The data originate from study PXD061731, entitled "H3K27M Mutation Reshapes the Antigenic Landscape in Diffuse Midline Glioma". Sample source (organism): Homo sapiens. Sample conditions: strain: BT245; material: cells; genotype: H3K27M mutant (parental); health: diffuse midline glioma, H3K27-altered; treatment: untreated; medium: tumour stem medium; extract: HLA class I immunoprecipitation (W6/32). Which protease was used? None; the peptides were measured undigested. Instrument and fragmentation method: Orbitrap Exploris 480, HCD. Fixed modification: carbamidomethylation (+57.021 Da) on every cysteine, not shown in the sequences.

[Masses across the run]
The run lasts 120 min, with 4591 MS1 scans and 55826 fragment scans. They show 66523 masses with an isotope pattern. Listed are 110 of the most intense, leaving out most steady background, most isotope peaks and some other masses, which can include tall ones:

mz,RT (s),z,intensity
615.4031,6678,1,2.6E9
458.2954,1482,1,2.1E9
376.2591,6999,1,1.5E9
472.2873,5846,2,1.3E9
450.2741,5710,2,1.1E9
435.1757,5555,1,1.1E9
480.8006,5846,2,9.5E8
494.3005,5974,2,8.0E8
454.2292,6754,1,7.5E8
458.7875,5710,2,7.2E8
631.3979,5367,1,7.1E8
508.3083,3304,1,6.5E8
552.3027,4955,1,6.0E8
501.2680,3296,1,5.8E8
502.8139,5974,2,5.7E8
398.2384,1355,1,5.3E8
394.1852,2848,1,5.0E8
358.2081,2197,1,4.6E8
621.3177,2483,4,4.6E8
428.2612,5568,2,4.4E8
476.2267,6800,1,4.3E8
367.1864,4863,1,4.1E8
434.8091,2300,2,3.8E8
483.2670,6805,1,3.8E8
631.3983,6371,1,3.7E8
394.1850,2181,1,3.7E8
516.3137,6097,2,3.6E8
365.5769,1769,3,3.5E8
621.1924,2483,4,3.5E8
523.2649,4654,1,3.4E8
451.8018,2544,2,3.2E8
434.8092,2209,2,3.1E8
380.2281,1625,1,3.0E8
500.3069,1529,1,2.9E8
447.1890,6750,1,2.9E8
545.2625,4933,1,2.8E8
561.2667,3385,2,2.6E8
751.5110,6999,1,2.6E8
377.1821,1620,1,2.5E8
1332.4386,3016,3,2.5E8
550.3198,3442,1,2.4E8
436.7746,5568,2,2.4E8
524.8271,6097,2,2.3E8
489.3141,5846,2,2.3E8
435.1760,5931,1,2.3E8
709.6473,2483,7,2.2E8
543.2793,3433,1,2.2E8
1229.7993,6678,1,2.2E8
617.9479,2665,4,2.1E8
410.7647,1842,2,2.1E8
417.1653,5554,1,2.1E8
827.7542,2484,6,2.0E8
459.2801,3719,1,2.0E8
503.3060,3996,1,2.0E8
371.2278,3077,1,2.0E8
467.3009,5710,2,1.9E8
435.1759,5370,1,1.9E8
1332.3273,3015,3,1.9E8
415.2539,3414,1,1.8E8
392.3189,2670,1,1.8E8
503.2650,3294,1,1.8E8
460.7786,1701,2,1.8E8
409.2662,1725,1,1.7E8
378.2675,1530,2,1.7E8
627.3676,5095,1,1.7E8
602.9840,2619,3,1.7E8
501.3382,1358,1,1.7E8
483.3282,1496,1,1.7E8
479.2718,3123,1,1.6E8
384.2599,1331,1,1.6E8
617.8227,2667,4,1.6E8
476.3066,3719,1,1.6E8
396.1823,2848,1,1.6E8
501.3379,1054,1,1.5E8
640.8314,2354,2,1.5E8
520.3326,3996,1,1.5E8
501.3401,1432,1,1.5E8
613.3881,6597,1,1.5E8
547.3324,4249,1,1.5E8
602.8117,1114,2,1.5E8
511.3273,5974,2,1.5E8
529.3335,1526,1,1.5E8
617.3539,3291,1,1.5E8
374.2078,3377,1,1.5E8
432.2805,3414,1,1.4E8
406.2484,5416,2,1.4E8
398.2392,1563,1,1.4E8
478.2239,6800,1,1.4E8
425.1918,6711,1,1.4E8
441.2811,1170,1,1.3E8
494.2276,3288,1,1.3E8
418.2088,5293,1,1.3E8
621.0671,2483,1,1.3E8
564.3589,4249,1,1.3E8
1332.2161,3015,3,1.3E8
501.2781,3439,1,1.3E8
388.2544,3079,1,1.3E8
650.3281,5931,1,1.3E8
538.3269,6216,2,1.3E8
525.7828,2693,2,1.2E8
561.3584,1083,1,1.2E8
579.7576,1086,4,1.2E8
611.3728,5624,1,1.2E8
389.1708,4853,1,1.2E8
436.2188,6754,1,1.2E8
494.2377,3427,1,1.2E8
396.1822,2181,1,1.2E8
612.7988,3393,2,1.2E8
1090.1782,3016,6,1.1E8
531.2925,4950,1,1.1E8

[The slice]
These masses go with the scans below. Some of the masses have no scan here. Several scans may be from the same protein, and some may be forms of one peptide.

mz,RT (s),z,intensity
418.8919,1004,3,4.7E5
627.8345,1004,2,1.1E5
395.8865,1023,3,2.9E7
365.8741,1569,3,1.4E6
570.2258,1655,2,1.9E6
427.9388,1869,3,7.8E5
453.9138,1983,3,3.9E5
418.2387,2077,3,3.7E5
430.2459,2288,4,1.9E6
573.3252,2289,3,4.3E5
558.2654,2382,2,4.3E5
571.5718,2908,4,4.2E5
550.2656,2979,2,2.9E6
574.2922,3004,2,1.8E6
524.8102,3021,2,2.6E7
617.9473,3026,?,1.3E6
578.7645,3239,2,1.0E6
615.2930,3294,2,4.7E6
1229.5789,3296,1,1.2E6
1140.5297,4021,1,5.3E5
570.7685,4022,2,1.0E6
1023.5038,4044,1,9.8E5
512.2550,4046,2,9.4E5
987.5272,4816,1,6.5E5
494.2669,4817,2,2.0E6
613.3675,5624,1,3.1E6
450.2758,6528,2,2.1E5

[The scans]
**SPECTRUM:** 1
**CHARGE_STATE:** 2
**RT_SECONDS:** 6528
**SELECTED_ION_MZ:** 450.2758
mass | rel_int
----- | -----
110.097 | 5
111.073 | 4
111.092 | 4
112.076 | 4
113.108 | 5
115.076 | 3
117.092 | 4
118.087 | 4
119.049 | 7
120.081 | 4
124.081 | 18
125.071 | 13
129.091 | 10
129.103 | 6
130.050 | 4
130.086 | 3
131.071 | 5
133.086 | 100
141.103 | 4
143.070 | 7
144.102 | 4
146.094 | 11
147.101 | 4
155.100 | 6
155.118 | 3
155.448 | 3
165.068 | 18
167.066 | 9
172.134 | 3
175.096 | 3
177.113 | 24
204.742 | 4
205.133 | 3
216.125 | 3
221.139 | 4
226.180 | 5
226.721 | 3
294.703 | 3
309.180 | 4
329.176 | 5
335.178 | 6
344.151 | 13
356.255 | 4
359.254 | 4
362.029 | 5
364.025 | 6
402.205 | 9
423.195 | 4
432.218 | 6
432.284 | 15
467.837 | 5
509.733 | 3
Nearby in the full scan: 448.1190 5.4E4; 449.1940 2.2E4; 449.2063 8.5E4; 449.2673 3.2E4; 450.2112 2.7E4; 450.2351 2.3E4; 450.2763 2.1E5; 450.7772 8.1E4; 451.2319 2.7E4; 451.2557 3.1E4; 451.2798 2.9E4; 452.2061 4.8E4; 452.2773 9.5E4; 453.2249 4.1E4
Peak identities: none
Proposed peptide: unidentified

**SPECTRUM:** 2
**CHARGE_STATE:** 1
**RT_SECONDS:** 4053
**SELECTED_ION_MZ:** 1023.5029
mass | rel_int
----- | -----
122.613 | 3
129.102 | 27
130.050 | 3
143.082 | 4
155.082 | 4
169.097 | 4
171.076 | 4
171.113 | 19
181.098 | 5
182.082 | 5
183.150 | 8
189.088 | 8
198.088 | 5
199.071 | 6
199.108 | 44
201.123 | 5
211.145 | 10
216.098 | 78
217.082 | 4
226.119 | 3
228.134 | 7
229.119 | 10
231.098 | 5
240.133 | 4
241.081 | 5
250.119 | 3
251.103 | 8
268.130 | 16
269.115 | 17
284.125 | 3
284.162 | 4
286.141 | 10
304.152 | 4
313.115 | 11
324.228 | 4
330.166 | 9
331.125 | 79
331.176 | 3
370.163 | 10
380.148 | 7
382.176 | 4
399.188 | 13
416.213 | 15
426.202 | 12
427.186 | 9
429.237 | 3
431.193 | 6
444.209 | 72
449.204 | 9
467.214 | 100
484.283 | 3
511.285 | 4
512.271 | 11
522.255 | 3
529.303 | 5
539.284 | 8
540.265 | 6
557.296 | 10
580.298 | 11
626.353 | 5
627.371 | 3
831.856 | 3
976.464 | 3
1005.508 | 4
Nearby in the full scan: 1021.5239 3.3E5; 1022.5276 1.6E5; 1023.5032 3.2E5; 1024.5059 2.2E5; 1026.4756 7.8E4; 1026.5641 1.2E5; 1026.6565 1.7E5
Peak identities: {"y1 +Y": 182.082, "y2 +S": 269.115, "y3 +T": 370.163, "y4 +P": 467.214, "y5 +L": 580.298, "b2 +NT": 216.098, "b3 +D": 331.125, "b4 +L": 444.209, "b5 +L": 557.296, "y2-H2O": 251.103, "y4-H2O": 449.204, "b4-H2O": 426.202, "b4-NH3": 427.186, "b5-H2O": 539.284, "b5-NH3": 540.265, "a4": 416.213, "a5": 529.303, "internal TS-H2O": 171.076, "internal PT-CO": 171.113, "internal PT-H2O": 181.098, "internal LP-CO": 183.150, "internal TS": 189.088, "internal TD-H2O": 199.071, "internal PT": 199.108, "internal DL-CO": 201.123, "internal LP": 211.145, "internal TD": 217.082, "internal DL": 229.119, "internal PTS-H2O": 268.130, "internal PTS": 286.141, "internal LLP": 324.228, "internal TDL": 330.166}
Proposed peptide: NTDLLPTSY (99%)
Protein: Dermatan-sulfate epimerase-like protein (DSEL, Q8IZU8)

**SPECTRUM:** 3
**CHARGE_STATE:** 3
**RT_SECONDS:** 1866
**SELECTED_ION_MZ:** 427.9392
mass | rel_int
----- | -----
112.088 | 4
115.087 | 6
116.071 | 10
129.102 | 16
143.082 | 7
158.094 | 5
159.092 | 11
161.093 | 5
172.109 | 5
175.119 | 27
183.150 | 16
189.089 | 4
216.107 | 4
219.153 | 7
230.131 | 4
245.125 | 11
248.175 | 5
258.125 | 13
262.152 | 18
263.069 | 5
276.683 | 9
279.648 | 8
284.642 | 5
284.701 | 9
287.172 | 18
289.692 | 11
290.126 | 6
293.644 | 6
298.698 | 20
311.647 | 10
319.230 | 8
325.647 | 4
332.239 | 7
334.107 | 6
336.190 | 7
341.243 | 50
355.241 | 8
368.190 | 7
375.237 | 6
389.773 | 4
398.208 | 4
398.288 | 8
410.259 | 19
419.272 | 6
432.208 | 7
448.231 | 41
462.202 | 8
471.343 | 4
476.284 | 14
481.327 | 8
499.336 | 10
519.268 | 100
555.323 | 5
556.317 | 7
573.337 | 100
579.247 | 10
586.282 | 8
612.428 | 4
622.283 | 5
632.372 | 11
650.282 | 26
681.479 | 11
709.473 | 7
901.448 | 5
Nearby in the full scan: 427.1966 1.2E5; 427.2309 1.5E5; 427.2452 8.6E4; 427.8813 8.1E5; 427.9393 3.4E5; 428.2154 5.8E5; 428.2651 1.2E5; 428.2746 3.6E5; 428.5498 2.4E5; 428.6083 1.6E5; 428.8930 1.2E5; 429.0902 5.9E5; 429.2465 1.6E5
Peak identities: {"y1 +R": 175.119, "y3 +SL": 375.237, "y4 +T": 476.284, "y5 +P": 573.337, "y5^2": 287.172, "b3 +RIK": 398.288, "b4 +T": 499.336, "b5^2 +P": 298.698, "b6 +I": 709.473, "b6^2": 355.241, "y1-NH3": 158.094, "y4-NH3^2": 230.131, "y5-H2O": 555.323, "b4-H2O": 481.327, "b5-H2O^2": 289.692, "a4": 471.343, "a6": 681.479, "R-NH3 immonium": 112.088}
Proposed peptide: RIKTPIPTSLR (98%)
Protein: Large ribosomal subunit protein uL14m (MRPL14, Q6P1L8)

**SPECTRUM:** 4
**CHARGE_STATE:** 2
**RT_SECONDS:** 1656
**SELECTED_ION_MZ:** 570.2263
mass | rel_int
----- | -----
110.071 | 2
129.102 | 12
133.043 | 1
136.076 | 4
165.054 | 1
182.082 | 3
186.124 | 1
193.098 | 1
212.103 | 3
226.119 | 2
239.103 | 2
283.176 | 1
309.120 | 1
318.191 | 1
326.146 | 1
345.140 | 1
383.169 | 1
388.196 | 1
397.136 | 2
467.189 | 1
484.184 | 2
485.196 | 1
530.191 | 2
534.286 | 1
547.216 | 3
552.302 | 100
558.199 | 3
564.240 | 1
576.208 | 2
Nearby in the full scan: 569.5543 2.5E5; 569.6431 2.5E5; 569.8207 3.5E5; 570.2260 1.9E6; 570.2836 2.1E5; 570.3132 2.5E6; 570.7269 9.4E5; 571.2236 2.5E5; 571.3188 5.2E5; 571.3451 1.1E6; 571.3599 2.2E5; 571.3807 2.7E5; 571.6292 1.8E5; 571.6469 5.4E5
Peak identities: {"y1 +Y": 182.082, "y2 +G": 239.103, "y4 +NN": 467.189, "y5 +P": 564.240, "b3 +QTD": 345.140, "b5 +CA": 576.208, "y5-NH3": 547.216, "b2-H2O": 212.103, "b5-H2O": 558.199, "C(cam) immonium": 133.043, "Y immonium": 136.076}
Proposed peptide: QTDCAPNNGY (90%)
Protein: BOS complex subunit NOMO1 (NOMO1, Q15155) (or a close relative)

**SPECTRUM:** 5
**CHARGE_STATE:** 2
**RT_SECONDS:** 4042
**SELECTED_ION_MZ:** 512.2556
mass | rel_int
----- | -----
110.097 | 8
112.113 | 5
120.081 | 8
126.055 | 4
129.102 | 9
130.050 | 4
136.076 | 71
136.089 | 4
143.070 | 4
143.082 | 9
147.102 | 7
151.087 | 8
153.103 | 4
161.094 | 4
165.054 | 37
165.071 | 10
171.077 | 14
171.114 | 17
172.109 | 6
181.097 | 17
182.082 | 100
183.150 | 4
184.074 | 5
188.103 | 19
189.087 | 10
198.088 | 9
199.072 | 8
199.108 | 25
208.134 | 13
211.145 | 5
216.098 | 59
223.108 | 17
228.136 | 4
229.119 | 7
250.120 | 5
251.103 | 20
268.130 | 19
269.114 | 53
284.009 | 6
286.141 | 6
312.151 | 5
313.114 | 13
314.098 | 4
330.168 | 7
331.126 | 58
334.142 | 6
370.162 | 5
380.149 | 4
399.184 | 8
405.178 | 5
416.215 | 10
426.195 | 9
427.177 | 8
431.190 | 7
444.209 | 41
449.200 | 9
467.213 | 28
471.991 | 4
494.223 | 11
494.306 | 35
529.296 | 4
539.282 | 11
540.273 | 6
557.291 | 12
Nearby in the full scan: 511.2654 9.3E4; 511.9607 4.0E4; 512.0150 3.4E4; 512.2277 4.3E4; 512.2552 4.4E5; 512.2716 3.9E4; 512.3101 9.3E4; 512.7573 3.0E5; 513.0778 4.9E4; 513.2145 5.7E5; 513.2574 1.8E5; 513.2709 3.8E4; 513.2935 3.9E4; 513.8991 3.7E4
The same neutral mass as scan 2, in a different charge state and at about the same time. The peaks in common include scan 2's b2, b3, b4, b5, y1, y2, y3 and y4.
Peak identities: {"y1 +Y": 182.082, "y2 +S": 269.114, "y3 +T": 370.162, "y4 +P": 467.213, "b2 +NT": 216.098, "b3 +D": 331.126, "b4 +L": 444.209, "b5 +L": 557.291, "y2-H2O": 251.103, "y4-H2O": 449.200, "b2-H2O": 198.088, "b2-NH3": 199.072, "b3-H2O": 313.114, "b3-NH3": 314.098, "b4-H2O": 426.195, "b5-H2O": 539.282, "b5-NH3": 540.273, "a2": 188.103, "a4": 416.215, "a5": 529.296, "internal TS-CO": 161.094, "internal TS-H2O": 171.077, "internal PT-CO": 171.114, "internal PT-H2O": 181.097, "internal LP-CO": 183.150, "internal TS": 189.087, "internal PT": 199.108, "internal LP": 211.145, "internal DL": 229.119, "internal PTS-H2O": 268.130, "internal PTS": 286.141, "internal TDL": 330.168, "Y immonium": 136.076}
Proposed peptide: NTDLLPTSY (99%)
Protein: Dermatan-sulfate epimerase-like protein (DSEL, Q8IZU8)

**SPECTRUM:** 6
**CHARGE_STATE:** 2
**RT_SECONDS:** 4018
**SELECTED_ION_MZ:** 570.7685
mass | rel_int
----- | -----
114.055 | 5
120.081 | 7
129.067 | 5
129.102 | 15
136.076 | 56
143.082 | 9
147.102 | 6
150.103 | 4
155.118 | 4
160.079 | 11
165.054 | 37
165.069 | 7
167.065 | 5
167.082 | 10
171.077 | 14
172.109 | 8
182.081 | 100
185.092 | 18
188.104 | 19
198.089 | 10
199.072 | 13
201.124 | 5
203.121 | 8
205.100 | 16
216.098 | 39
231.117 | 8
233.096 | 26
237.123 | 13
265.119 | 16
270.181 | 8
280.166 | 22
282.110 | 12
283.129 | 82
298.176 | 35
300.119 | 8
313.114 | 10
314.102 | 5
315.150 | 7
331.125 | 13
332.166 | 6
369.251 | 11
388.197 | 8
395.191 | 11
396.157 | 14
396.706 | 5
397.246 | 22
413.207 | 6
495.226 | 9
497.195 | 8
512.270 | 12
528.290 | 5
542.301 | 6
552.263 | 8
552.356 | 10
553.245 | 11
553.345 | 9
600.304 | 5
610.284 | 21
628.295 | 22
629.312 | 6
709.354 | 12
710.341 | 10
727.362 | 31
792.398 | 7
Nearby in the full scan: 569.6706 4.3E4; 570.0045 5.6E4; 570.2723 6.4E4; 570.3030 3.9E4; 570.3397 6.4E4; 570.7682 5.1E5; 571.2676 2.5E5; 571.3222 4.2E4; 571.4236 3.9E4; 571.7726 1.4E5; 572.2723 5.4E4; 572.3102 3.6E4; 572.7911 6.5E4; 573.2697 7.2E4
Peak identities: {"y1 +Y": 182.081, "y2 +T": 283.129, "b2 +NT": 216.098, "b3 +D": 331.125, "b6 +PSI": 628.295, "b7 +V": 727.362, "y2-H2O": 265.119, "y3-H2O": 396.157, "y4-H2O": 495.226, "y7-H2O": 792.398, "b2-H2O": 198.089, "b2-NH3": 199.072, "b3-H2O": 313.114, "b3-NH3": 314.102, "b5-H2O": 497.195, "b6-H2O": 610.284, "b7-H2O": 709.354, "b7-NH3": 710.341, "a2": 188.104, "a6": 600.304, "internal PS-H2O": 167.082, "internal PS": 185.092, "internal SI": 201.124, "internal VM-CO": 203.121, "internal MT-CO": 205.100, "internal VM": 231.117, "internal MT": 233.096, "internal PSI-H2O": 280.166, "internal DPS-H2O": 282.110, "internal PSI": 298.176, "internal DPS": 300.119, "internal VMT": 332.166, "internal PSIV": 397.246, "internal DPSI": 413.207, "internal PSIVM": 528.290, "Y immonium": 136.076}
Proposed peptide: NTDPSIVMTY (99%)
Protein: Anaphase-promoting complex subunit 1 (ANAPC1, Q9H1A4)

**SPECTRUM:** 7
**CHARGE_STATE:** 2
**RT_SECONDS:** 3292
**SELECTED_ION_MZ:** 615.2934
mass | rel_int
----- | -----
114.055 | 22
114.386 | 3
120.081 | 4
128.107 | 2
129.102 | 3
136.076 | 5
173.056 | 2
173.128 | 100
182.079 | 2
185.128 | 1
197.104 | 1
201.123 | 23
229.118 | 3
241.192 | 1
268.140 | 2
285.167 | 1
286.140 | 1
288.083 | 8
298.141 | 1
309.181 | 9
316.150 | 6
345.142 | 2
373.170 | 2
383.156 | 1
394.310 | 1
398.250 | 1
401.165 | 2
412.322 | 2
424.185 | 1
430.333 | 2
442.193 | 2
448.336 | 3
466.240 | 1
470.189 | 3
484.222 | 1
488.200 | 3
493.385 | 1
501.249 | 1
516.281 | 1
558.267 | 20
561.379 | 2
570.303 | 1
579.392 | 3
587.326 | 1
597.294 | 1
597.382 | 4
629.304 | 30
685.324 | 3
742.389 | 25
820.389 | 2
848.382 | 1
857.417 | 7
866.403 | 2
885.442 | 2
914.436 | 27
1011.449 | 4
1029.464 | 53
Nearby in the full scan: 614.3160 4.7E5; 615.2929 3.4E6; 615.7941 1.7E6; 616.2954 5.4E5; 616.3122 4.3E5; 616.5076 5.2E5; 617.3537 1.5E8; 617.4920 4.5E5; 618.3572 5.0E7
Peak identities: {"y1 +Y": 182.079, "y2 +Y": 345.142, "y3 +R": 501.249, "y4 +G": 558.267, "y5 +A": 629.304, "y6 +L": 742.389, "y7 +D": 857.417, "y8 +G": 914.436, "y9 +D": 1029.464, "b2 +SL": 201.123, "b3 +D": 316.150, "b4 +G": 373.170, "b5 +D": 488.200, "b9": 885.442, "y3-NH3": 484.222, "y9-H2O": 1011.449, "b3-H2O": 298.141, "b5-H2O": 470.189, "a2": 173.128, "internal DG": 173.056, "internal LA": 185.128, "internal LD": 229.118, "internal AGR": 285.167, "internal LDG": 286.140, "internal DGD": 288.083, "internal LAGR": 398.250, "internal LDGD": 401.165, "Y immonium": 136.076}
Proposed peptide: SLDGDLAGRYY (99%)
Protein: Creatine kinase B-type (CKB, P12277)

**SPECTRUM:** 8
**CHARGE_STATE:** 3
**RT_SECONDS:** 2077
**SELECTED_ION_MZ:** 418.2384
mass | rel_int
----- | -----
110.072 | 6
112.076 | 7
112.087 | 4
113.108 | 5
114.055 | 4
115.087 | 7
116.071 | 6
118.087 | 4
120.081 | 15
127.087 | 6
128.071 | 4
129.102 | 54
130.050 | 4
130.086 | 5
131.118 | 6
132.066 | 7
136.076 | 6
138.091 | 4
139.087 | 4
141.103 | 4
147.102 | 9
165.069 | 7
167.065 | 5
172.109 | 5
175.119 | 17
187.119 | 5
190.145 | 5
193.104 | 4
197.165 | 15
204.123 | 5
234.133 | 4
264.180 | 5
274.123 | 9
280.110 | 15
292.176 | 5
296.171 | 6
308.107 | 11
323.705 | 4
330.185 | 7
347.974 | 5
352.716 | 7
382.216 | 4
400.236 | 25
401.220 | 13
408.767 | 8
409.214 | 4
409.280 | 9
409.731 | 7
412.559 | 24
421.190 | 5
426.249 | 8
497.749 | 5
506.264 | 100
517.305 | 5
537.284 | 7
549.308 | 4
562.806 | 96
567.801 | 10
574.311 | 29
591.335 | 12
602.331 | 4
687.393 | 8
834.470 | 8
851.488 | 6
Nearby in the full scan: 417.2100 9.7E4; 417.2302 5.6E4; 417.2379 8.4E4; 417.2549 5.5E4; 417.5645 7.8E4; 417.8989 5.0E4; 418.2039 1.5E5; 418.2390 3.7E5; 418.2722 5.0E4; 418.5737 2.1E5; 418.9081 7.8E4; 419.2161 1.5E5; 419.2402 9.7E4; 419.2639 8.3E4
Peak identities: {"y1 +R": 175.119, "y4 +PRY": 591.335, "y4^2": 296.171, "y5^2 +I": 352.716, "y6 +F": 851.488, "y6^2": 426.249, "y7^2 +C": 506.264, "y8^2 +I": 562.806, "y4-NH3": 574.311, "y5-NH3": 687.393, "y6-NH3": 834.470, "y7-NH3^2": 497.749, "prec-NH3^3": 412.559, "internal IC": 274.123, "internal CF-CO": 280.110, "internal CF": 308.107, "internal ICF": 421.190, "R-NH3 immonium": 112.087, "F immonium": 120.081, "Y immonium": 136.076}
Proposed peptide: KICFIPRYR (99%)
Protein: 5-formyltetrahydrofolate cyclo-ligase (MTHFS, P49914)

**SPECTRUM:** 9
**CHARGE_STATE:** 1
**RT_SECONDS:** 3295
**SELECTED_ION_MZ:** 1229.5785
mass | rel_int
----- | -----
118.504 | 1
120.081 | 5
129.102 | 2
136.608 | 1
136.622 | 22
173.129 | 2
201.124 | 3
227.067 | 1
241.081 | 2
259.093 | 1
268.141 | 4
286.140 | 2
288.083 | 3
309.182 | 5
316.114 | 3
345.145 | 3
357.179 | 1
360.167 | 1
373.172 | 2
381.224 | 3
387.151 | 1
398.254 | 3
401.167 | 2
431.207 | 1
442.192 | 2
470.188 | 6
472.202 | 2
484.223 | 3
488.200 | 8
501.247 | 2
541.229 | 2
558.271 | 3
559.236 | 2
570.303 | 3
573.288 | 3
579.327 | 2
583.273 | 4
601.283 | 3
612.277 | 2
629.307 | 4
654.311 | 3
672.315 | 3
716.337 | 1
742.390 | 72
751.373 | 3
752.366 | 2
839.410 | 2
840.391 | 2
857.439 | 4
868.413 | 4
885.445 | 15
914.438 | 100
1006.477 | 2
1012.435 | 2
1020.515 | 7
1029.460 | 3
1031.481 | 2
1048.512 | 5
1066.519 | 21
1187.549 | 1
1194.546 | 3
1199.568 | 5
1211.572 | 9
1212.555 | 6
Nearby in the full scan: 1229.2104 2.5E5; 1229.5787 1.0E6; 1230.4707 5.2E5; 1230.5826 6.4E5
Same neutral mass as scan 7, at another charge and at about the same time. Recurring here: that scan's b9, y2, y3, y4, y5, y6, y8 and y9.
Peak identities: {"y2 +YY": 345.145, "y3 +R": 501.247, "y4 +G": 558.271, "y5 +A": 629.307, "y6 +L": 742.390, "y8 +GD": 914.438, "y9 +D": 1029.460, "b2 +SL": 201.124, "b4 +DG": 373.172, "b5 +D": 488.200, "b6 +L": 601.283, "b7 +A": 672.315, "b9 +GR": 885.445, "b10 +Y": 1048.512, "y5-NH3": 612.277, "y7-H2O": 839.410, "y7-NH3": 840.391, "y9-NH3": 1012.435, "b5-H2O": 470.188, "b6-H2O": 583.273, "b7-H2O": 654.311, "b9-NH3": 868.413, "b10-NH3": 1031.481, "a2": 173.129, "a6": 573.288, "a10": 1020.515, "prec-H2O": 1211.572, "prec-NH3": 1212.555, "internal LDG": 286.140, "internal DGD": 288.083, "internal GDLA": 357.179, "internal LAGR": 398.254, "internal LDGD": 401.167}
Proposed peptide: SLDGDLAGRYY (99%)
Protein: Creatine kinase B-type (CKB, P12277)

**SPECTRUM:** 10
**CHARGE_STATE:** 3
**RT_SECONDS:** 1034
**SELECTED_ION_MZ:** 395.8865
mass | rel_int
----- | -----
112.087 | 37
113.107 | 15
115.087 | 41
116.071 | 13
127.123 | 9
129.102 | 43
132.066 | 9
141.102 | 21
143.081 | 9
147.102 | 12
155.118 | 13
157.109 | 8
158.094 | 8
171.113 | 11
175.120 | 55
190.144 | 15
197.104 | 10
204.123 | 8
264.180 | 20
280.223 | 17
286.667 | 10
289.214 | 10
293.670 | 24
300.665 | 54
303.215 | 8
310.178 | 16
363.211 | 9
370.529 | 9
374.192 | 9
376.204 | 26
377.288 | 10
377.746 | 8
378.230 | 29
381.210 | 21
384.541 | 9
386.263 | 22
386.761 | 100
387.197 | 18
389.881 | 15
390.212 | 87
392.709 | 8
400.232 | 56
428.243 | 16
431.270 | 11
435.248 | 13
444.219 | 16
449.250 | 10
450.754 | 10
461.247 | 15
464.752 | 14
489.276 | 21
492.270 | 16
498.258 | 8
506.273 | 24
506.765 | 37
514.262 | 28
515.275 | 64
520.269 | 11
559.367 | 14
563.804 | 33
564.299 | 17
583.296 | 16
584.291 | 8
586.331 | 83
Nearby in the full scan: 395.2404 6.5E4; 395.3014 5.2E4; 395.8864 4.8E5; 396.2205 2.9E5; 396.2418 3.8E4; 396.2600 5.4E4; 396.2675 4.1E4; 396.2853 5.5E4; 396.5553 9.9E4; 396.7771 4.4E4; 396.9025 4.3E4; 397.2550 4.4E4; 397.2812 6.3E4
Peak identities: {"y1 +R": 175.120, "y4 +SVQ": 489.276, "y5 +P": 586.331, "y5^2": 293.670, "y7^2 +GR": 400.232, "y8^2 +E": 464.752, "y9^2 +T": 515.275, "b3 +RTE": 387.197, "b4 +G": 444.219, "b5^2 +R": 300.665, "b7^2 +PS": 392.709, "b9^2 +VQ": 506.273, "y1-H2O": 157.109, "y1-NH3": 158.094, "y6-NH3^2": 363.211, "y9-NH3^2": 506.765, "b5-NH3": 583.296, "prec-H2O^3": 389.881, "prec-NH3^3": 390.212, "R-NH3 immonium": 112.087}
Proposed peptide: RTEGRPSVQR (55%) or RTEGRPTVNR (35%)

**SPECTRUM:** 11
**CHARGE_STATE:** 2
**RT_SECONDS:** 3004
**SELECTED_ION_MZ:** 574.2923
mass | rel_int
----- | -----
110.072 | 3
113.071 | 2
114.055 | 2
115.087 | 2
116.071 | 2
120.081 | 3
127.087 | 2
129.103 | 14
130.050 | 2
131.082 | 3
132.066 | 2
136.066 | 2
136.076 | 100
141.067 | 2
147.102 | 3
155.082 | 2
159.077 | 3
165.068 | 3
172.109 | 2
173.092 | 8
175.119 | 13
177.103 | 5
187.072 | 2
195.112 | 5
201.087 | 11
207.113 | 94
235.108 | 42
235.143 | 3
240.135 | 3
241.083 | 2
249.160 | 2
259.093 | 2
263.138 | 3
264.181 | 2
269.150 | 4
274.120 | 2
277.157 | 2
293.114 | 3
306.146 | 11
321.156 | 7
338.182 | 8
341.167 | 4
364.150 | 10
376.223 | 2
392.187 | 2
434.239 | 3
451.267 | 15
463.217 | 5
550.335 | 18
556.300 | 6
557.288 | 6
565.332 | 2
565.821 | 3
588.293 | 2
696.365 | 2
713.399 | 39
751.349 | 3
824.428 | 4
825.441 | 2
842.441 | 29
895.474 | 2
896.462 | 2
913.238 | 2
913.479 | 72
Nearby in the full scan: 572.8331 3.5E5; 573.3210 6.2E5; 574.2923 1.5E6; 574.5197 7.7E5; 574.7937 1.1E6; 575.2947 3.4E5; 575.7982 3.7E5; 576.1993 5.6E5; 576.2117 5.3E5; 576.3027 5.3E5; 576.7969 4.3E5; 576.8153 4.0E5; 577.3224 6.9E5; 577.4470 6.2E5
Peak identities: {"y1 +R": 175.119, "y2 +Y": 338.182, "y3 +I": 451.267, "y4 +V": 550.335, "y5 +Y": 713.399, "y6 +E": 842.441, "y7 +A": 913.479, "b2 +AY": 235.108, "b3 +A": 306.146, "y2-NH3": 321.156, "y3-NH3": 434.239, "y6-H2O": 824.428, "y7-H2O": 895.474, "a2": 207.113, "internal AE-CO": 173.092, "internal AE": 201.087, "internal YV-CO": 235.143, "internal IY-CO": 249.160, "internal YV": 263.138, "internal IY": 277.157, "internal EY": 293.114, "internal YAE": 364.150, "internal YVI": 376.223, "internal AEYV": 463.217, "Y immonium": 136.076}
Proposed peptide: AYAEYVIYR (99%)
Protein: Poly [ADP-ribose] polymerase tankyrase-1 (TNKS, O95271)

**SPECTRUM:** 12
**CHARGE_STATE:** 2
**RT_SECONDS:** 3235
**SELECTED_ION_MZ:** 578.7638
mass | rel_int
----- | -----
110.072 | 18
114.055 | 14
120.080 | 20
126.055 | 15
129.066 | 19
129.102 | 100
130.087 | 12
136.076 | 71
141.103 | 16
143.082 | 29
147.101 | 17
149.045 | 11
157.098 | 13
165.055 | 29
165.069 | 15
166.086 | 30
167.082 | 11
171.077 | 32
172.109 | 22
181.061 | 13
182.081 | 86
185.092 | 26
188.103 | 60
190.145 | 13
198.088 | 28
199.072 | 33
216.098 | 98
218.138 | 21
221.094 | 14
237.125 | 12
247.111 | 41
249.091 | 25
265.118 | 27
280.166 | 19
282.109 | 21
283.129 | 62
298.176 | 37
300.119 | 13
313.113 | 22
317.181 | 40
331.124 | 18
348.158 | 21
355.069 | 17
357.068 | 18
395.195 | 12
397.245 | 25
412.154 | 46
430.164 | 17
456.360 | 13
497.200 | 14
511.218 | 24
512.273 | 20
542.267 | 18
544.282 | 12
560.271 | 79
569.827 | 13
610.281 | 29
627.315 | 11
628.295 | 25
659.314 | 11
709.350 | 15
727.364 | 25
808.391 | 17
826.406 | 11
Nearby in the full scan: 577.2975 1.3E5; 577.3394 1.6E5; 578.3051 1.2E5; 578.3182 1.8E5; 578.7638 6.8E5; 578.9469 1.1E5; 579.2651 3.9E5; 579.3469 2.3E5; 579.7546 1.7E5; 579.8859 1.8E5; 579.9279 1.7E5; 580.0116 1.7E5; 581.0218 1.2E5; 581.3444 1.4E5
Relative to scan 6, the neutral mass is about 15.99 Da heavier. Recurring here: that scan's b2, b3, b6, b7, y1 and y2.
Peak identities: {"y1 +Y": 182.081, "y2 +T": 283.129, "y3 +M(ox)": 430.164, "y7": 826.406, "b2 +NT": 216.098, "b3 +D": 331.124, "b6 +PSI": 628.295, "b7 +V": 727.364, "y2-H2O": 265.118, "y3-H2O": 412.154, "y4-H2O": 511.218, "y7-H2O": 808.391, "b2-H2O": 198.088, "b2-NH3": 199.072, "b3-H2O": 313.113, "b5-H2O": 497.200, "b6-H2O": 610.281, "b7-H2O": 709.350, "a2": 188.103, "internal PS-CO": 157.098, "internal PS-H2O": 167.082, "internal PS": 185.092, "internal M(ox)T-CO": 221.094, "internal VM(ox)": 247.111, "internal M(ox)T": 249.091, "internal PSI-H2O": 280.166, "internal DPS-H2O": 282.109, "internal PSI": 298.176, "internal DPS": 300.119, "internal VM(ox)T": 348.158, "internal PSIV": 397.245, "internal PSIVM(ox)": 544.282, "Y immonium": 136.076}
Proposed peptide: NTDPSIVM(ox)TY (99%)
Protein: Anaphase-promoting complex subunit 1 (ANAPC1, Q9H1A4)

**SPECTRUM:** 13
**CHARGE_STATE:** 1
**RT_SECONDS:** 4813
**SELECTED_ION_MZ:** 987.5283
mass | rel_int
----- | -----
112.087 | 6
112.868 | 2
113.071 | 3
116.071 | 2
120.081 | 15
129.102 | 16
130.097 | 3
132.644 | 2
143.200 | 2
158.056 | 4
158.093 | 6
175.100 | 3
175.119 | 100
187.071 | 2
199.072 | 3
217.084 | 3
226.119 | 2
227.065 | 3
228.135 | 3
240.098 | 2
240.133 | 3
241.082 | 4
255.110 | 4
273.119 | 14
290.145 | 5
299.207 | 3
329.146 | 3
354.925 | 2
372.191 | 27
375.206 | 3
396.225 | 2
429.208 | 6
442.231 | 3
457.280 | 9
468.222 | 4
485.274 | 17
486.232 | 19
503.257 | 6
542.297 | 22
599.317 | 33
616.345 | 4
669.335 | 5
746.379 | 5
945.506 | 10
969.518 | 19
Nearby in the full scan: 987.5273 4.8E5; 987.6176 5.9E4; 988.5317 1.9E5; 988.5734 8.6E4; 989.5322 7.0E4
Peak identities: {"y1 +R": 175.119, "y2 +D": 290.145, "y5 +GGV": 503.257, "y6 +L": 616.345, "b3 +(pyro)-QLF": 372.191, "b4 +L": 485.274, "b5 +G": 542.297, "b6 +G": 599.317, "y4-NH3": 429.208, "y5-NH3": 486.232, "y7-NH3": 746.379, "a4": 457.280, "prec-H2O": 969.518, "internal LGG": 228.135, "internal GGVD": 329.146, "R-NH3 immonium": 112.087, "F immonium": 120.081}
Proposed peptide: (pyro)-QLFLGGVDR (99%)
Protein: ADP/ATP translocase 1 (SLC25A4, P12235)

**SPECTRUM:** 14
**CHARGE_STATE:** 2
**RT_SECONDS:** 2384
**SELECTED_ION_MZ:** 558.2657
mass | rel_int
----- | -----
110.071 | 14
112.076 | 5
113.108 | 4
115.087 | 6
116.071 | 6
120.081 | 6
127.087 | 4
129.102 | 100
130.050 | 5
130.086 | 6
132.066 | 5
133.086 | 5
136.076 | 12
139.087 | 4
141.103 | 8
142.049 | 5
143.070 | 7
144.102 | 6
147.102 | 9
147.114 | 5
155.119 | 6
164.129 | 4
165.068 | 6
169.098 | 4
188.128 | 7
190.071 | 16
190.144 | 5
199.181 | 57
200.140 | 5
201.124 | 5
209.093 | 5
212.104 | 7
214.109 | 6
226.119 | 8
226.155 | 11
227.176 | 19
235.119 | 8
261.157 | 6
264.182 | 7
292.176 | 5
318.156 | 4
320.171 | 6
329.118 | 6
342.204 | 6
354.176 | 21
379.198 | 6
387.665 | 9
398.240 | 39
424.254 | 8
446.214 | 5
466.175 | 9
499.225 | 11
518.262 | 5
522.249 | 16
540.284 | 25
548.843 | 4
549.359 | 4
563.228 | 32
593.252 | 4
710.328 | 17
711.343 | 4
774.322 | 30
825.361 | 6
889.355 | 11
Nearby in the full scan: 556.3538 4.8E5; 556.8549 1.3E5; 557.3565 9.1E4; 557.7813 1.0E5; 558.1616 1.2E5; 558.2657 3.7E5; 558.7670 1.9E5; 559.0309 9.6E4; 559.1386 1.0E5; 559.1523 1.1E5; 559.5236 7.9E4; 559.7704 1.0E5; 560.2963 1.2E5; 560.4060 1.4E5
Peak identities: {"y2 +M(ox)Y": 329.118, "y3 +H": 466.175, "y4 +P": 563.228, "y6 +PN": 774.322, "y6^2": 387.665, "y7 +D": 889.355, "b2 +LL": 227.176, "b3 +D": 342.204, "y6-CH4SO": 710.328, "a2": 199.181, "internal PNPH": 446.214, "internal PNPHM(ox)": 593.252, "H immonium": 110.071, "Y immonium": 136.076}
Proposed peptide: LLDPNPHM(ox)Y (99%)
Protein: Regulator of G-protein signaling 17 (RGS17, Q9UGC6)

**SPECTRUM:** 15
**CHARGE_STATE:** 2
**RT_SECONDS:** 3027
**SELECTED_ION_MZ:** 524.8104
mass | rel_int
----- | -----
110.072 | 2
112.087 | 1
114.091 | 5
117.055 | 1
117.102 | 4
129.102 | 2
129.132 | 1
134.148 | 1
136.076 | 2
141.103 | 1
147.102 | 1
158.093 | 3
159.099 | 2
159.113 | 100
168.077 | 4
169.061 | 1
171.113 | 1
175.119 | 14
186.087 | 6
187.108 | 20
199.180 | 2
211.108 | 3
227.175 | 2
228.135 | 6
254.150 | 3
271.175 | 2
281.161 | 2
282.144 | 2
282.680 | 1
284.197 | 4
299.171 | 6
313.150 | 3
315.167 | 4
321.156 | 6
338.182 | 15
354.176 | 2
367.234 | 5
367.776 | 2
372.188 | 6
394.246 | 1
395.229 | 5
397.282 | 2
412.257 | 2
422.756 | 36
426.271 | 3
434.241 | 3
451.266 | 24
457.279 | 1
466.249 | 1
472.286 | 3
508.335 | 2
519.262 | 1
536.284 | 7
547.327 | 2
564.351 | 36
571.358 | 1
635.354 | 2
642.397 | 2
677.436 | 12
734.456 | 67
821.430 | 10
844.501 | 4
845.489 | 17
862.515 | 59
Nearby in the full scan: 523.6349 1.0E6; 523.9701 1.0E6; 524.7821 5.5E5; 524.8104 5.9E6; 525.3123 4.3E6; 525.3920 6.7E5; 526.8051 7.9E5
Peak identities: {"y1 +R": 175.119, "y2 +Y": 338.182, "y3 +I": 451.266, "y4 +I": 564.351, "y4^2": 282.680, "y5 +I": 677.436, "y6 +G": 734.456, "y7 +Q": 862.515, "b2 +SV": 187.108, "b3 +Q": 315.167, "b4 +G": 372.188, "y1-NH3": 158.093, "y2-NH3": 321.156, "y3-NH3": 434.241, "y4-NH3": 547.327, "y7-NH3": 845.489, "b4-H2O": 354.176, "a2": 159.113, "internal GI": 171.113, "internal QG": 186.087, "internal II-CO": 199.180, "internal II": 227.175, "internal VQ": 228.135, "internal GII": 284.197, "internal QGI": 299.171, "internal GIII": 397.282, "internal QGII": 412.257, "R-NH3 immonium": 112.087, "Y immonium": 136.076}
Proposed peptide: SVQGIIIYR (99%)
Protein: ADP/ATP translocase 1 (SLC25A4, P12235) (or a close relative)

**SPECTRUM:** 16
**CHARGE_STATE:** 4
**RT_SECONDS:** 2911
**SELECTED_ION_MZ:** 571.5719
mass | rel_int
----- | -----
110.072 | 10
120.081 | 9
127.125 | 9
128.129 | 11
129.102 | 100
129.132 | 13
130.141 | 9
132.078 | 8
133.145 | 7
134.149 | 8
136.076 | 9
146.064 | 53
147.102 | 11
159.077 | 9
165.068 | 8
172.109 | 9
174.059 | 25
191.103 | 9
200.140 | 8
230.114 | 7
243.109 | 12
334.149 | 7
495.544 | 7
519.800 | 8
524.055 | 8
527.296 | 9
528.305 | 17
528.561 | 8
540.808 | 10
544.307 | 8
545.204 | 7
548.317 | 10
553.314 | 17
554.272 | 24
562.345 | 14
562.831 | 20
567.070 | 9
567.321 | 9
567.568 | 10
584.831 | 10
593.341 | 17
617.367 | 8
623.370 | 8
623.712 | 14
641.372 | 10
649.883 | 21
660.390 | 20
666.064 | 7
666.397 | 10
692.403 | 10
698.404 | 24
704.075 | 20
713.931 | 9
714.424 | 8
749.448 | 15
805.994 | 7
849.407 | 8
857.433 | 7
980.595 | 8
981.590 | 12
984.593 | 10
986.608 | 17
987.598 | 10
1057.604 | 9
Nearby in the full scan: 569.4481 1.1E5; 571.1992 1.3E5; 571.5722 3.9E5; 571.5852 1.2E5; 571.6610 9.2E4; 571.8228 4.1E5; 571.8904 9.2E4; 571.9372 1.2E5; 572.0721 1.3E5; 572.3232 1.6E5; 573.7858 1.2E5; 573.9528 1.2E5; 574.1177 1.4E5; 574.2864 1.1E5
Peak identities: {"y2 +TA": 191.103, "y11": 1057.604, "y12^2 +Q": 593.341, "y13^2 +L": 649.883, "y14^2 +K": 713.931, "y15^2 +A": 749.448, "y16^2 +L": 805.994, "y18^3 +EK": 623.370, "y19^3 +Q": 666.064, "y20^3 +N": 704.075, "b1 +(ac)-M": 174.059, "b4 +NQE": 545.204, "b7 +KLA": 857.433, "b19^3": 698.404, "y3-H2O": 230.114, "y12-NH3^2": 584.831, "y13-NH3^2": 641.372, "a1": 146.064, "prec-H2O^4": 567.070, "prec-NH3^4": 567.321, "prec-NH3^4 13C": 567.568, "y19^3 13C": 666.397}
Proposed peptide: (ac)-MNQEKLAKLQAQVRIGGKGTA (99%)
Protein: Transcription factor BTF3 (BTF3, P20290) (or a close relative)

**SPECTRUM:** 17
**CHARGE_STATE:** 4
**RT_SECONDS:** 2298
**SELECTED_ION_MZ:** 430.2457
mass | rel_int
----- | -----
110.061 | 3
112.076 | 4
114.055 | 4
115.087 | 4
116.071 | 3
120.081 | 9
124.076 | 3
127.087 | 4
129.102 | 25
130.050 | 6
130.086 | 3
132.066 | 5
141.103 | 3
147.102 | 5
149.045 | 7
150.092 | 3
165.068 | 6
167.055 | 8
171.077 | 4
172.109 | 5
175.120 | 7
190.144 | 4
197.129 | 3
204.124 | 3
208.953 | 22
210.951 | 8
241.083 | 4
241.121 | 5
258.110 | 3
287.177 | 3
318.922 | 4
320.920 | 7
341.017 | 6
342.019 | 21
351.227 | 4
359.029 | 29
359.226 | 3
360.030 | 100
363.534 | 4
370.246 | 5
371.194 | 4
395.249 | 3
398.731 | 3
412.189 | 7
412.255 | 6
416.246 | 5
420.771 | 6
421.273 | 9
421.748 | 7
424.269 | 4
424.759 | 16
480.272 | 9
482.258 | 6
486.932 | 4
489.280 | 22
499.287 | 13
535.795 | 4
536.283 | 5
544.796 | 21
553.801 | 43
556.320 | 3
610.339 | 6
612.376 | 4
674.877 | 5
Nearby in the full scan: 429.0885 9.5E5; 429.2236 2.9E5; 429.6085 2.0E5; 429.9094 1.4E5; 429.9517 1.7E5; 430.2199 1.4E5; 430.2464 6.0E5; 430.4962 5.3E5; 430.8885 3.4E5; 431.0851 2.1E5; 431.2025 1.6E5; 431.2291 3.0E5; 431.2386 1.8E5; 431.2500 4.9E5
Peak identities: {"y1 +R": 175.120, "y4^2 +ERL": 287.177, "y5^2 +K": 351.227, "y6^2 +F": 424.759, "y7^2 +E": 489.280, "y8^2 +E": 553.801, "y9^2 +I": 610.339, "y10^2 +E": 674.877, "b3 +KLQ": 370.246, "b4 +E": 499.287, "b5 +I": 612.376, "y4-NH3": 556.320, "y6-NH3^2": 416.246, "y7-H2O^2": 480.272, "y8-H2O^2": 544.796, "b4-NH3": 482.258, "internal LQE": 371.194, "F immonium": 120.081}
Proposed peptide: KLQEIEEFKERLR (99%)
Protein: Protein PET100 homolog, mitochondrial (PET100, P0DJ07)

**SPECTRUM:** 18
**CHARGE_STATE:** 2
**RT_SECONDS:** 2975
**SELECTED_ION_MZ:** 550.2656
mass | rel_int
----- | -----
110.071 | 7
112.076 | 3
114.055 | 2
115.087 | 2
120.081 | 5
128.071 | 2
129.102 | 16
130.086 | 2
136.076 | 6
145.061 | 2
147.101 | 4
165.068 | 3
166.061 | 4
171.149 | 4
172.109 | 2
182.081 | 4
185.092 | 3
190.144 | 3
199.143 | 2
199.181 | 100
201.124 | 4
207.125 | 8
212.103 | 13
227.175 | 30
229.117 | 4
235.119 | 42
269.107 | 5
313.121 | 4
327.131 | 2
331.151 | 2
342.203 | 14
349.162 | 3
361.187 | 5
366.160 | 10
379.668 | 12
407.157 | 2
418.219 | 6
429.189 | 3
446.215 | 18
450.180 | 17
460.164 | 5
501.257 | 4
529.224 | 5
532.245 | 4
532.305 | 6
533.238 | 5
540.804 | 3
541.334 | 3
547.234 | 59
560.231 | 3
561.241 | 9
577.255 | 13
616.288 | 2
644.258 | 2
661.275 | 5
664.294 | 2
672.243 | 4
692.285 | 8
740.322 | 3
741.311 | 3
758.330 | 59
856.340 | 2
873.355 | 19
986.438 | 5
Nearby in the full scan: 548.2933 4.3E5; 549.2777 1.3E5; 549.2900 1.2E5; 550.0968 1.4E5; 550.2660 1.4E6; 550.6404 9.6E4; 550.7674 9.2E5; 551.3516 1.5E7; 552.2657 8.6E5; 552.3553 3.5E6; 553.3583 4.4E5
Against scan 14, this peptide measures about 16.00 Da lighter. The peaks in common include that scan's b2 and b3. Shifted by that mass, divided by the ion's charge: scan 14's y2 to 313.121, y3 to 450.180, y4 to 547.234, y6 to 758.330, y6^2 to 379.668.
Peak identities: {"y1 +Y": 182.081, "y2 +M": 313.121, "y3 +H": 450.180, "y4 +P": 547.234, "y5 +N": 661.275, "y6 +P": 758.330, "y6^2": 379.668, "y7 +D": 873.355, "y8 +L": 986.438, "b2 +LL": 227.175, "b3 +D": 342.203, "y4-H2O": 529.224, "a2": 199.181, "internal LD-CO": 201.124, "internal PH-CO": 207.125, "internal PN": 212.103, "internal LD": 229.117, "internal PH": 235.119, "internal HM": 269.107, "internal DPN": 327.131, "internal NPH": 349.162, "internal PHM": 366.160, "internal PNPH": 446.215, "internal PNPHM": 577.255, "H immonium": 110.071, "Y immonium": 136.076}
Proposed peptide: LLDPNPHMY (99%)
Protein: Regulator of G-protein signaling 17 (RGS17, Q9UGC6)

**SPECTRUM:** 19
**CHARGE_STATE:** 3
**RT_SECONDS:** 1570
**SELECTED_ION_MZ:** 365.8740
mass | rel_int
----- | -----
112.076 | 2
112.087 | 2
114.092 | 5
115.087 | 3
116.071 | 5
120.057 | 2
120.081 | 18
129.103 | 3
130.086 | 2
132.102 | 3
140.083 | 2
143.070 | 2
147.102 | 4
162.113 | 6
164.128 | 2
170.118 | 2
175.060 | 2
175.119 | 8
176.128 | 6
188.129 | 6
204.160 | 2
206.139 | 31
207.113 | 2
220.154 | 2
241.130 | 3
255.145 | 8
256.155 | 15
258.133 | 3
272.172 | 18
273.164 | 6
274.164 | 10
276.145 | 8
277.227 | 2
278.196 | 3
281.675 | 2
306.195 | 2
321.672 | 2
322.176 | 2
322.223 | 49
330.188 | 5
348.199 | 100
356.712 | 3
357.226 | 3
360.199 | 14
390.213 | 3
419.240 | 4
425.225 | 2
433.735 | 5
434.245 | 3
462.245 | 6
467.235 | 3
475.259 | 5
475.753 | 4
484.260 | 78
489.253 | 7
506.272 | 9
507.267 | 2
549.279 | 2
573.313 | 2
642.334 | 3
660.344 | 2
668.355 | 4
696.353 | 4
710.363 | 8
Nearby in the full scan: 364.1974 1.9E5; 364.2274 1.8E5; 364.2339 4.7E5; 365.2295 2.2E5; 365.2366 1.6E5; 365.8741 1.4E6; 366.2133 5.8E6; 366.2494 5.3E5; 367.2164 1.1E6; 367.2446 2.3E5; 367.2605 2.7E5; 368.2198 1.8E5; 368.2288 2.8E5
Peak identities: {"y1 +R": 175.119, "y2 +P": 272.172, "y3 +F": 419.240, "y4 +S": 506.272, "y6 +GF": 710.363, "y7^2 +R": 433.735, "y8^2 +T": 484.260, "y2-NH3": 255.145, "y7-NH3^2": 425.225, "y8-H2O^2": 475.259, "b5-NH3": 573.313, "b6-NH3": 660.344, "b6-H2O^2": 330.188, "prec-NH3^3": 360.199, "internal TRGF": 462.245, "R-NH3 immonium": 112.087, "F immonium": 120.081}
Proposed peptide: KTRGFSFPR (99%)
Protein: Protocadherin beta-9 (PCDHB9, Q9Y5E1)

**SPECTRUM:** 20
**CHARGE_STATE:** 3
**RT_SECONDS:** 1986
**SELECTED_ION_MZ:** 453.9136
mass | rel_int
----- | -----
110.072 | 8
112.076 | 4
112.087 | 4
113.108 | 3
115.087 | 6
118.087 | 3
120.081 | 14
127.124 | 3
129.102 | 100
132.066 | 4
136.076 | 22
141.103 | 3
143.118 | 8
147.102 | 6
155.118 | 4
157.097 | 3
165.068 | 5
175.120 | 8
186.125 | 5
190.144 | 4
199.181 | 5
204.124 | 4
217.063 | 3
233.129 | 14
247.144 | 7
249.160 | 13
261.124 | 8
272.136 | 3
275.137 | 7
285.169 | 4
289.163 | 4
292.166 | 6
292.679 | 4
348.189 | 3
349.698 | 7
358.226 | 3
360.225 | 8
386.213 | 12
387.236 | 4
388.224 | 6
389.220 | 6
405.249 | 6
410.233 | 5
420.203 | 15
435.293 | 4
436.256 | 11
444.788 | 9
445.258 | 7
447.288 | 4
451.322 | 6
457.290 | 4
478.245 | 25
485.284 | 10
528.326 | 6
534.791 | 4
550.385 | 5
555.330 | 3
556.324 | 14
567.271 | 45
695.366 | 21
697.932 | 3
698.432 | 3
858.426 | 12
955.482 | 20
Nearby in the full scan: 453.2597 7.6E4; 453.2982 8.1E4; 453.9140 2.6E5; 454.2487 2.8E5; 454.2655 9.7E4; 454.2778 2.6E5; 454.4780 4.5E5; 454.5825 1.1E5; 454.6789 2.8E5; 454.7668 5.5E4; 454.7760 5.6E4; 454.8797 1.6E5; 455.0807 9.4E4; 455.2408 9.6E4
Peak identities: {"y1 +R": 175.120, "y2 +N": 289.163, "y3 +M": 420.203, "y4 +F": 567.271, "y5 +K": 695.366, "y5^2": 348.189, "y6 +Y": 858.426, "y7 +P": 955.482, "y7^2": 478.245, "y8^2 +I": 534.791, "b2 +KY": 292.166, "b3 +I": 405.249, "y2-NH3": 272.136, "b2-NH3": 275.137, "b3-H2O": 387.236, "b3-NH3": 388.224, "internal PYK": 389.220, "R-NH3 immonium": 112.087, "F immonium": 120.081, "Y immonium": 136.076}
Proposed peptide: KYIPYKFMNR (99%)
Protein: Dermatan-sulfate epimerase-like protein (DSEL, Q8IZU8)

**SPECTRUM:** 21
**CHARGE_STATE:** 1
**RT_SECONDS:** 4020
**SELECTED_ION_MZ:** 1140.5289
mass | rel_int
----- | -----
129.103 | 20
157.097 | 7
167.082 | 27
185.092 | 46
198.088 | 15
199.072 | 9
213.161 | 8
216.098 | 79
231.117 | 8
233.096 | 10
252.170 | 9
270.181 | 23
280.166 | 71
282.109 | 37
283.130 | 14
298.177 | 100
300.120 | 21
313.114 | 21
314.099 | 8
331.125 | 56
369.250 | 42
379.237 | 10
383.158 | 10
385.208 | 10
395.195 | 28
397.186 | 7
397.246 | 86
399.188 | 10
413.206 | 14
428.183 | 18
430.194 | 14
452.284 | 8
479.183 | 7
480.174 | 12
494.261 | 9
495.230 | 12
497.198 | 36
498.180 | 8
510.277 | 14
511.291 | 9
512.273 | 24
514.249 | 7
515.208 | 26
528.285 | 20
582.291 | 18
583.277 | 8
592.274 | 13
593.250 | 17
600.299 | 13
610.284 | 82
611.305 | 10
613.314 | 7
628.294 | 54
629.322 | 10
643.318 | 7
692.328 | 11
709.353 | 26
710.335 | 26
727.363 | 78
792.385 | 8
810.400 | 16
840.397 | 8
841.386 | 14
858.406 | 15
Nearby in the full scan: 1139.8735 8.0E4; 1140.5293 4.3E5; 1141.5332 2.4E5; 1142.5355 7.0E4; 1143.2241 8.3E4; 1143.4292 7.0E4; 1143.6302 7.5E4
The same neutral mass as scan 6, at another charge and at about the same time. Recurring here: scan 6's b2, b3, b6, b7 and y2.
Peak identities: {"y2 +TY": 283.130, "y7": 810.400, "b2 +NT": 216.098, "b3 +D": 331.125, "b4 +P": 428.183, "b5 +S": 515.208, "b6 +I": 628.294, "b7 +V": 727.363, "b8 +M": 858.406, "y4-H2O": 495.230, "y7-H2O": 792.385, "b5-H2O": 497.198, "b5-NH3": 498.180, "b6-H2O": 610.284, "b7-H2O": 709.353, "b7-NH3": 710.335, "b8-H2O": 840.397, "b8-NH3": 841.386, "a6": 600.299, "internal PSI-H2O": 280.166, "internal DPS-H2O": 282.109, "internal PSI": 298.177, "internal DPS": 300.120, "internal PSIV": 397.246, "internal DPSI": 413.206, "internal PSIVM": 528.285}
Proposed peptide: NTDPSIVMTY (99%)
Protein: Anaphase-promoting complex subunit 1 (ANAPC1, Q9H1A4)

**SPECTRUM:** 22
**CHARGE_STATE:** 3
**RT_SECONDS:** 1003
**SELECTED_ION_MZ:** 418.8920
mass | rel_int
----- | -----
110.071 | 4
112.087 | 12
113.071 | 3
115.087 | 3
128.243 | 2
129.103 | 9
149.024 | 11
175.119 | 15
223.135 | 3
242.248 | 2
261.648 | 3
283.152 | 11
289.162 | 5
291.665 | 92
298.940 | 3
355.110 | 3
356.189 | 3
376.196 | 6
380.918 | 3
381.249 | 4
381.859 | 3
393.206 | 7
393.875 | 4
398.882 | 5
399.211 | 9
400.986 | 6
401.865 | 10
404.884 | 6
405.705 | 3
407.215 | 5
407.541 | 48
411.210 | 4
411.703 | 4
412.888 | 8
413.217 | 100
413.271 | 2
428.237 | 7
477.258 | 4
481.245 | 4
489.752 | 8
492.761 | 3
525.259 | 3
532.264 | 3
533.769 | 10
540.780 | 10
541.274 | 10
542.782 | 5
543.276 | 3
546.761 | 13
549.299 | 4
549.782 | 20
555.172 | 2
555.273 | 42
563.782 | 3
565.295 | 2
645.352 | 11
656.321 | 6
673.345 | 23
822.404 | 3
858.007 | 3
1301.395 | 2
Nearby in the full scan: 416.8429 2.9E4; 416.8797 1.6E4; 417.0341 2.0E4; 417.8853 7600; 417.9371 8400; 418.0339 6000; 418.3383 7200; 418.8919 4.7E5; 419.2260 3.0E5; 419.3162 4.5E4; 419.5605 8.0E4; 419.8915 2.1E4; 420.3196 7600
Peak identities: {"y1 +R": 175.119, "y2 +N": 289.162, "y3^2 +R": 223.135, "y4^2 +H": 291.665, "y5^2 +E": 356.189, "y8^2 +MRQ": 563.782, "y8^3": 376.196, "b5": 673.345, "b6^2 +H": 405.705, "b8^2 +RN": 540.780, "y3-NH3": 428.237, "y4-NH3": 565.295, "y4-NH3^2": 283.152, "y6-NH3": 822.404, "y6-H2O^2": 411.210, "y6-NH3^2": 411.703, "y7-NH3^2": 489.752, "y8-NH3^2": 555.273, "b3-NH3": 399.211, "b5-NH3": 656.321, "b8-NH3^2": 532.264, "a5": 645.352, "prec-H2O^3": 412.888, "prec-NH3^3": 413.217, "H immonium": 110.071, "R-NH3 immonium": 112.087}
Proposed peptide: KMRQEHRNR (99%)
Protein: Probable ATP-dependent RNA helicase DDX6 (DDX6, P26196)

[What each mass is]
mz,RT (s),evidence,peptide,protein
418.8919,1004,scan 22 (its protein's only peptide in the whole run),KMRQEHRNR,DDX6 (rests on one peptide)
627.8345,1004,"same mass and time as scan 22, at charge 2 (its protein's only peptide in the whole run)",KMRQEHRNR,DDX6 (rests on one peptide)
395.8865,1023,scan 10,RTEGRPSVQR (uncertain),-
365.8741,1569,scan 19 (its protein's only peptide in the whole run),KTRGFSFPR,PCDHB9 (rests on one peptide)
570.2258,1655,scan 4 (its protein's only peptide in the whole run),QTDCAPNNGY,NOMO1 (or a close relative) (rests on one peptide)
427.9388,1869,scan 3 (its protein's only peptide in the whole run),RIKTPIPTSLR,MRPL14 (rests on one peptide)
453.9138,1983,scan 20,KYIPYKFMNR,DSEL
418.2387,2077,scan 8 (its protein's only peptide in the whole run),KICFIPRYR,MTHFS (rests on one peptide)
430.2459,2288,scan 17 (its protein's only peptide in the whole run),KLQEIEEFKERLR,PET100 (rests on one peptide)
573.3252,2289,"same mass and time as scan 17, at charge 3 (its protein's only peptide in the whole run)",KLQEIEEFKERLR,PET100 (rests on one peptide)
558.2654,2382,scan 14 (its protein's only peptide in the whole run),LLDPNPHM(ox)Y,RGS17 (rests on one peptide)
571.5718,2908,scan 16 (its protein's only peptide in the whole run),(ac)-MNQEKLAKLQAQVRIGGKGTA,BTF3 (or a close relative) (rests on one peptide)
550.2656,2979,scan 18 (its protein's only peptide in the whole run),LLDPNPHMY,RGS17 (rests on one peptide)
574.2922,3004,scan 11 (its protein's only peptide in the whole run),AYAEYVIYR,TNKS (rests on one peptide)
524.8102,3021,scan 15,SVQGIIIYR,SLC25A4 (or a close relative)
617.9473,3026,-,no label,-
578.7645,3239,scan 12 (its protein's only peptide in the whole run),NTDPSIVM(ox)TY,ANAPC1 (rests on one peptide)
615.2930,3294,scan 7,SLDGDLAGRYY,CKB
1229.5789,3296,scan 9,SLDGDLAGRYY,CKB
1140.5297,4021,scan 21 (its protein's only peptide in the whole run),NTDPSIVMTY,ANAPC1 (rests on one peptide)
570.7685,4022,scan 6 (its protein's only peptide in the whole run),NTDPSIVMTY,ANAPC1 (rests on one peptide)
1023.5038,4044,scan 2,NTDLLPTSY,DSEL
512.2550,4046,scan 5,NTDLLPTSY,DSEL
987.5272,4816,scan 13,(pyro)-QLFLGGVDR,SLC25A4
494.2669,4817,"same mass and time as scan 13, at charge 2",(pyro)-QLFLGGVDR,SLC25A4
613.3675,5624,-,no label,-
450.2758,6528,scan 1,no label,-

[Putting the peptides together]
- Scans 2, 5 and 20: 2 peptides of Dermatan-sulfate epimerase-like protein (DSEL, Q8IZU8). These scans cover residues 610-619 and 1114-1122 of its 1212 residues.
- Scans 13 and 15: 2 peptides of ADP/ATP translocase 1 (SLC25A4, P12235). These scans cover residues 97-105 and 180-188 of its 298 residues. 1 of the peptides could also come from a close relative.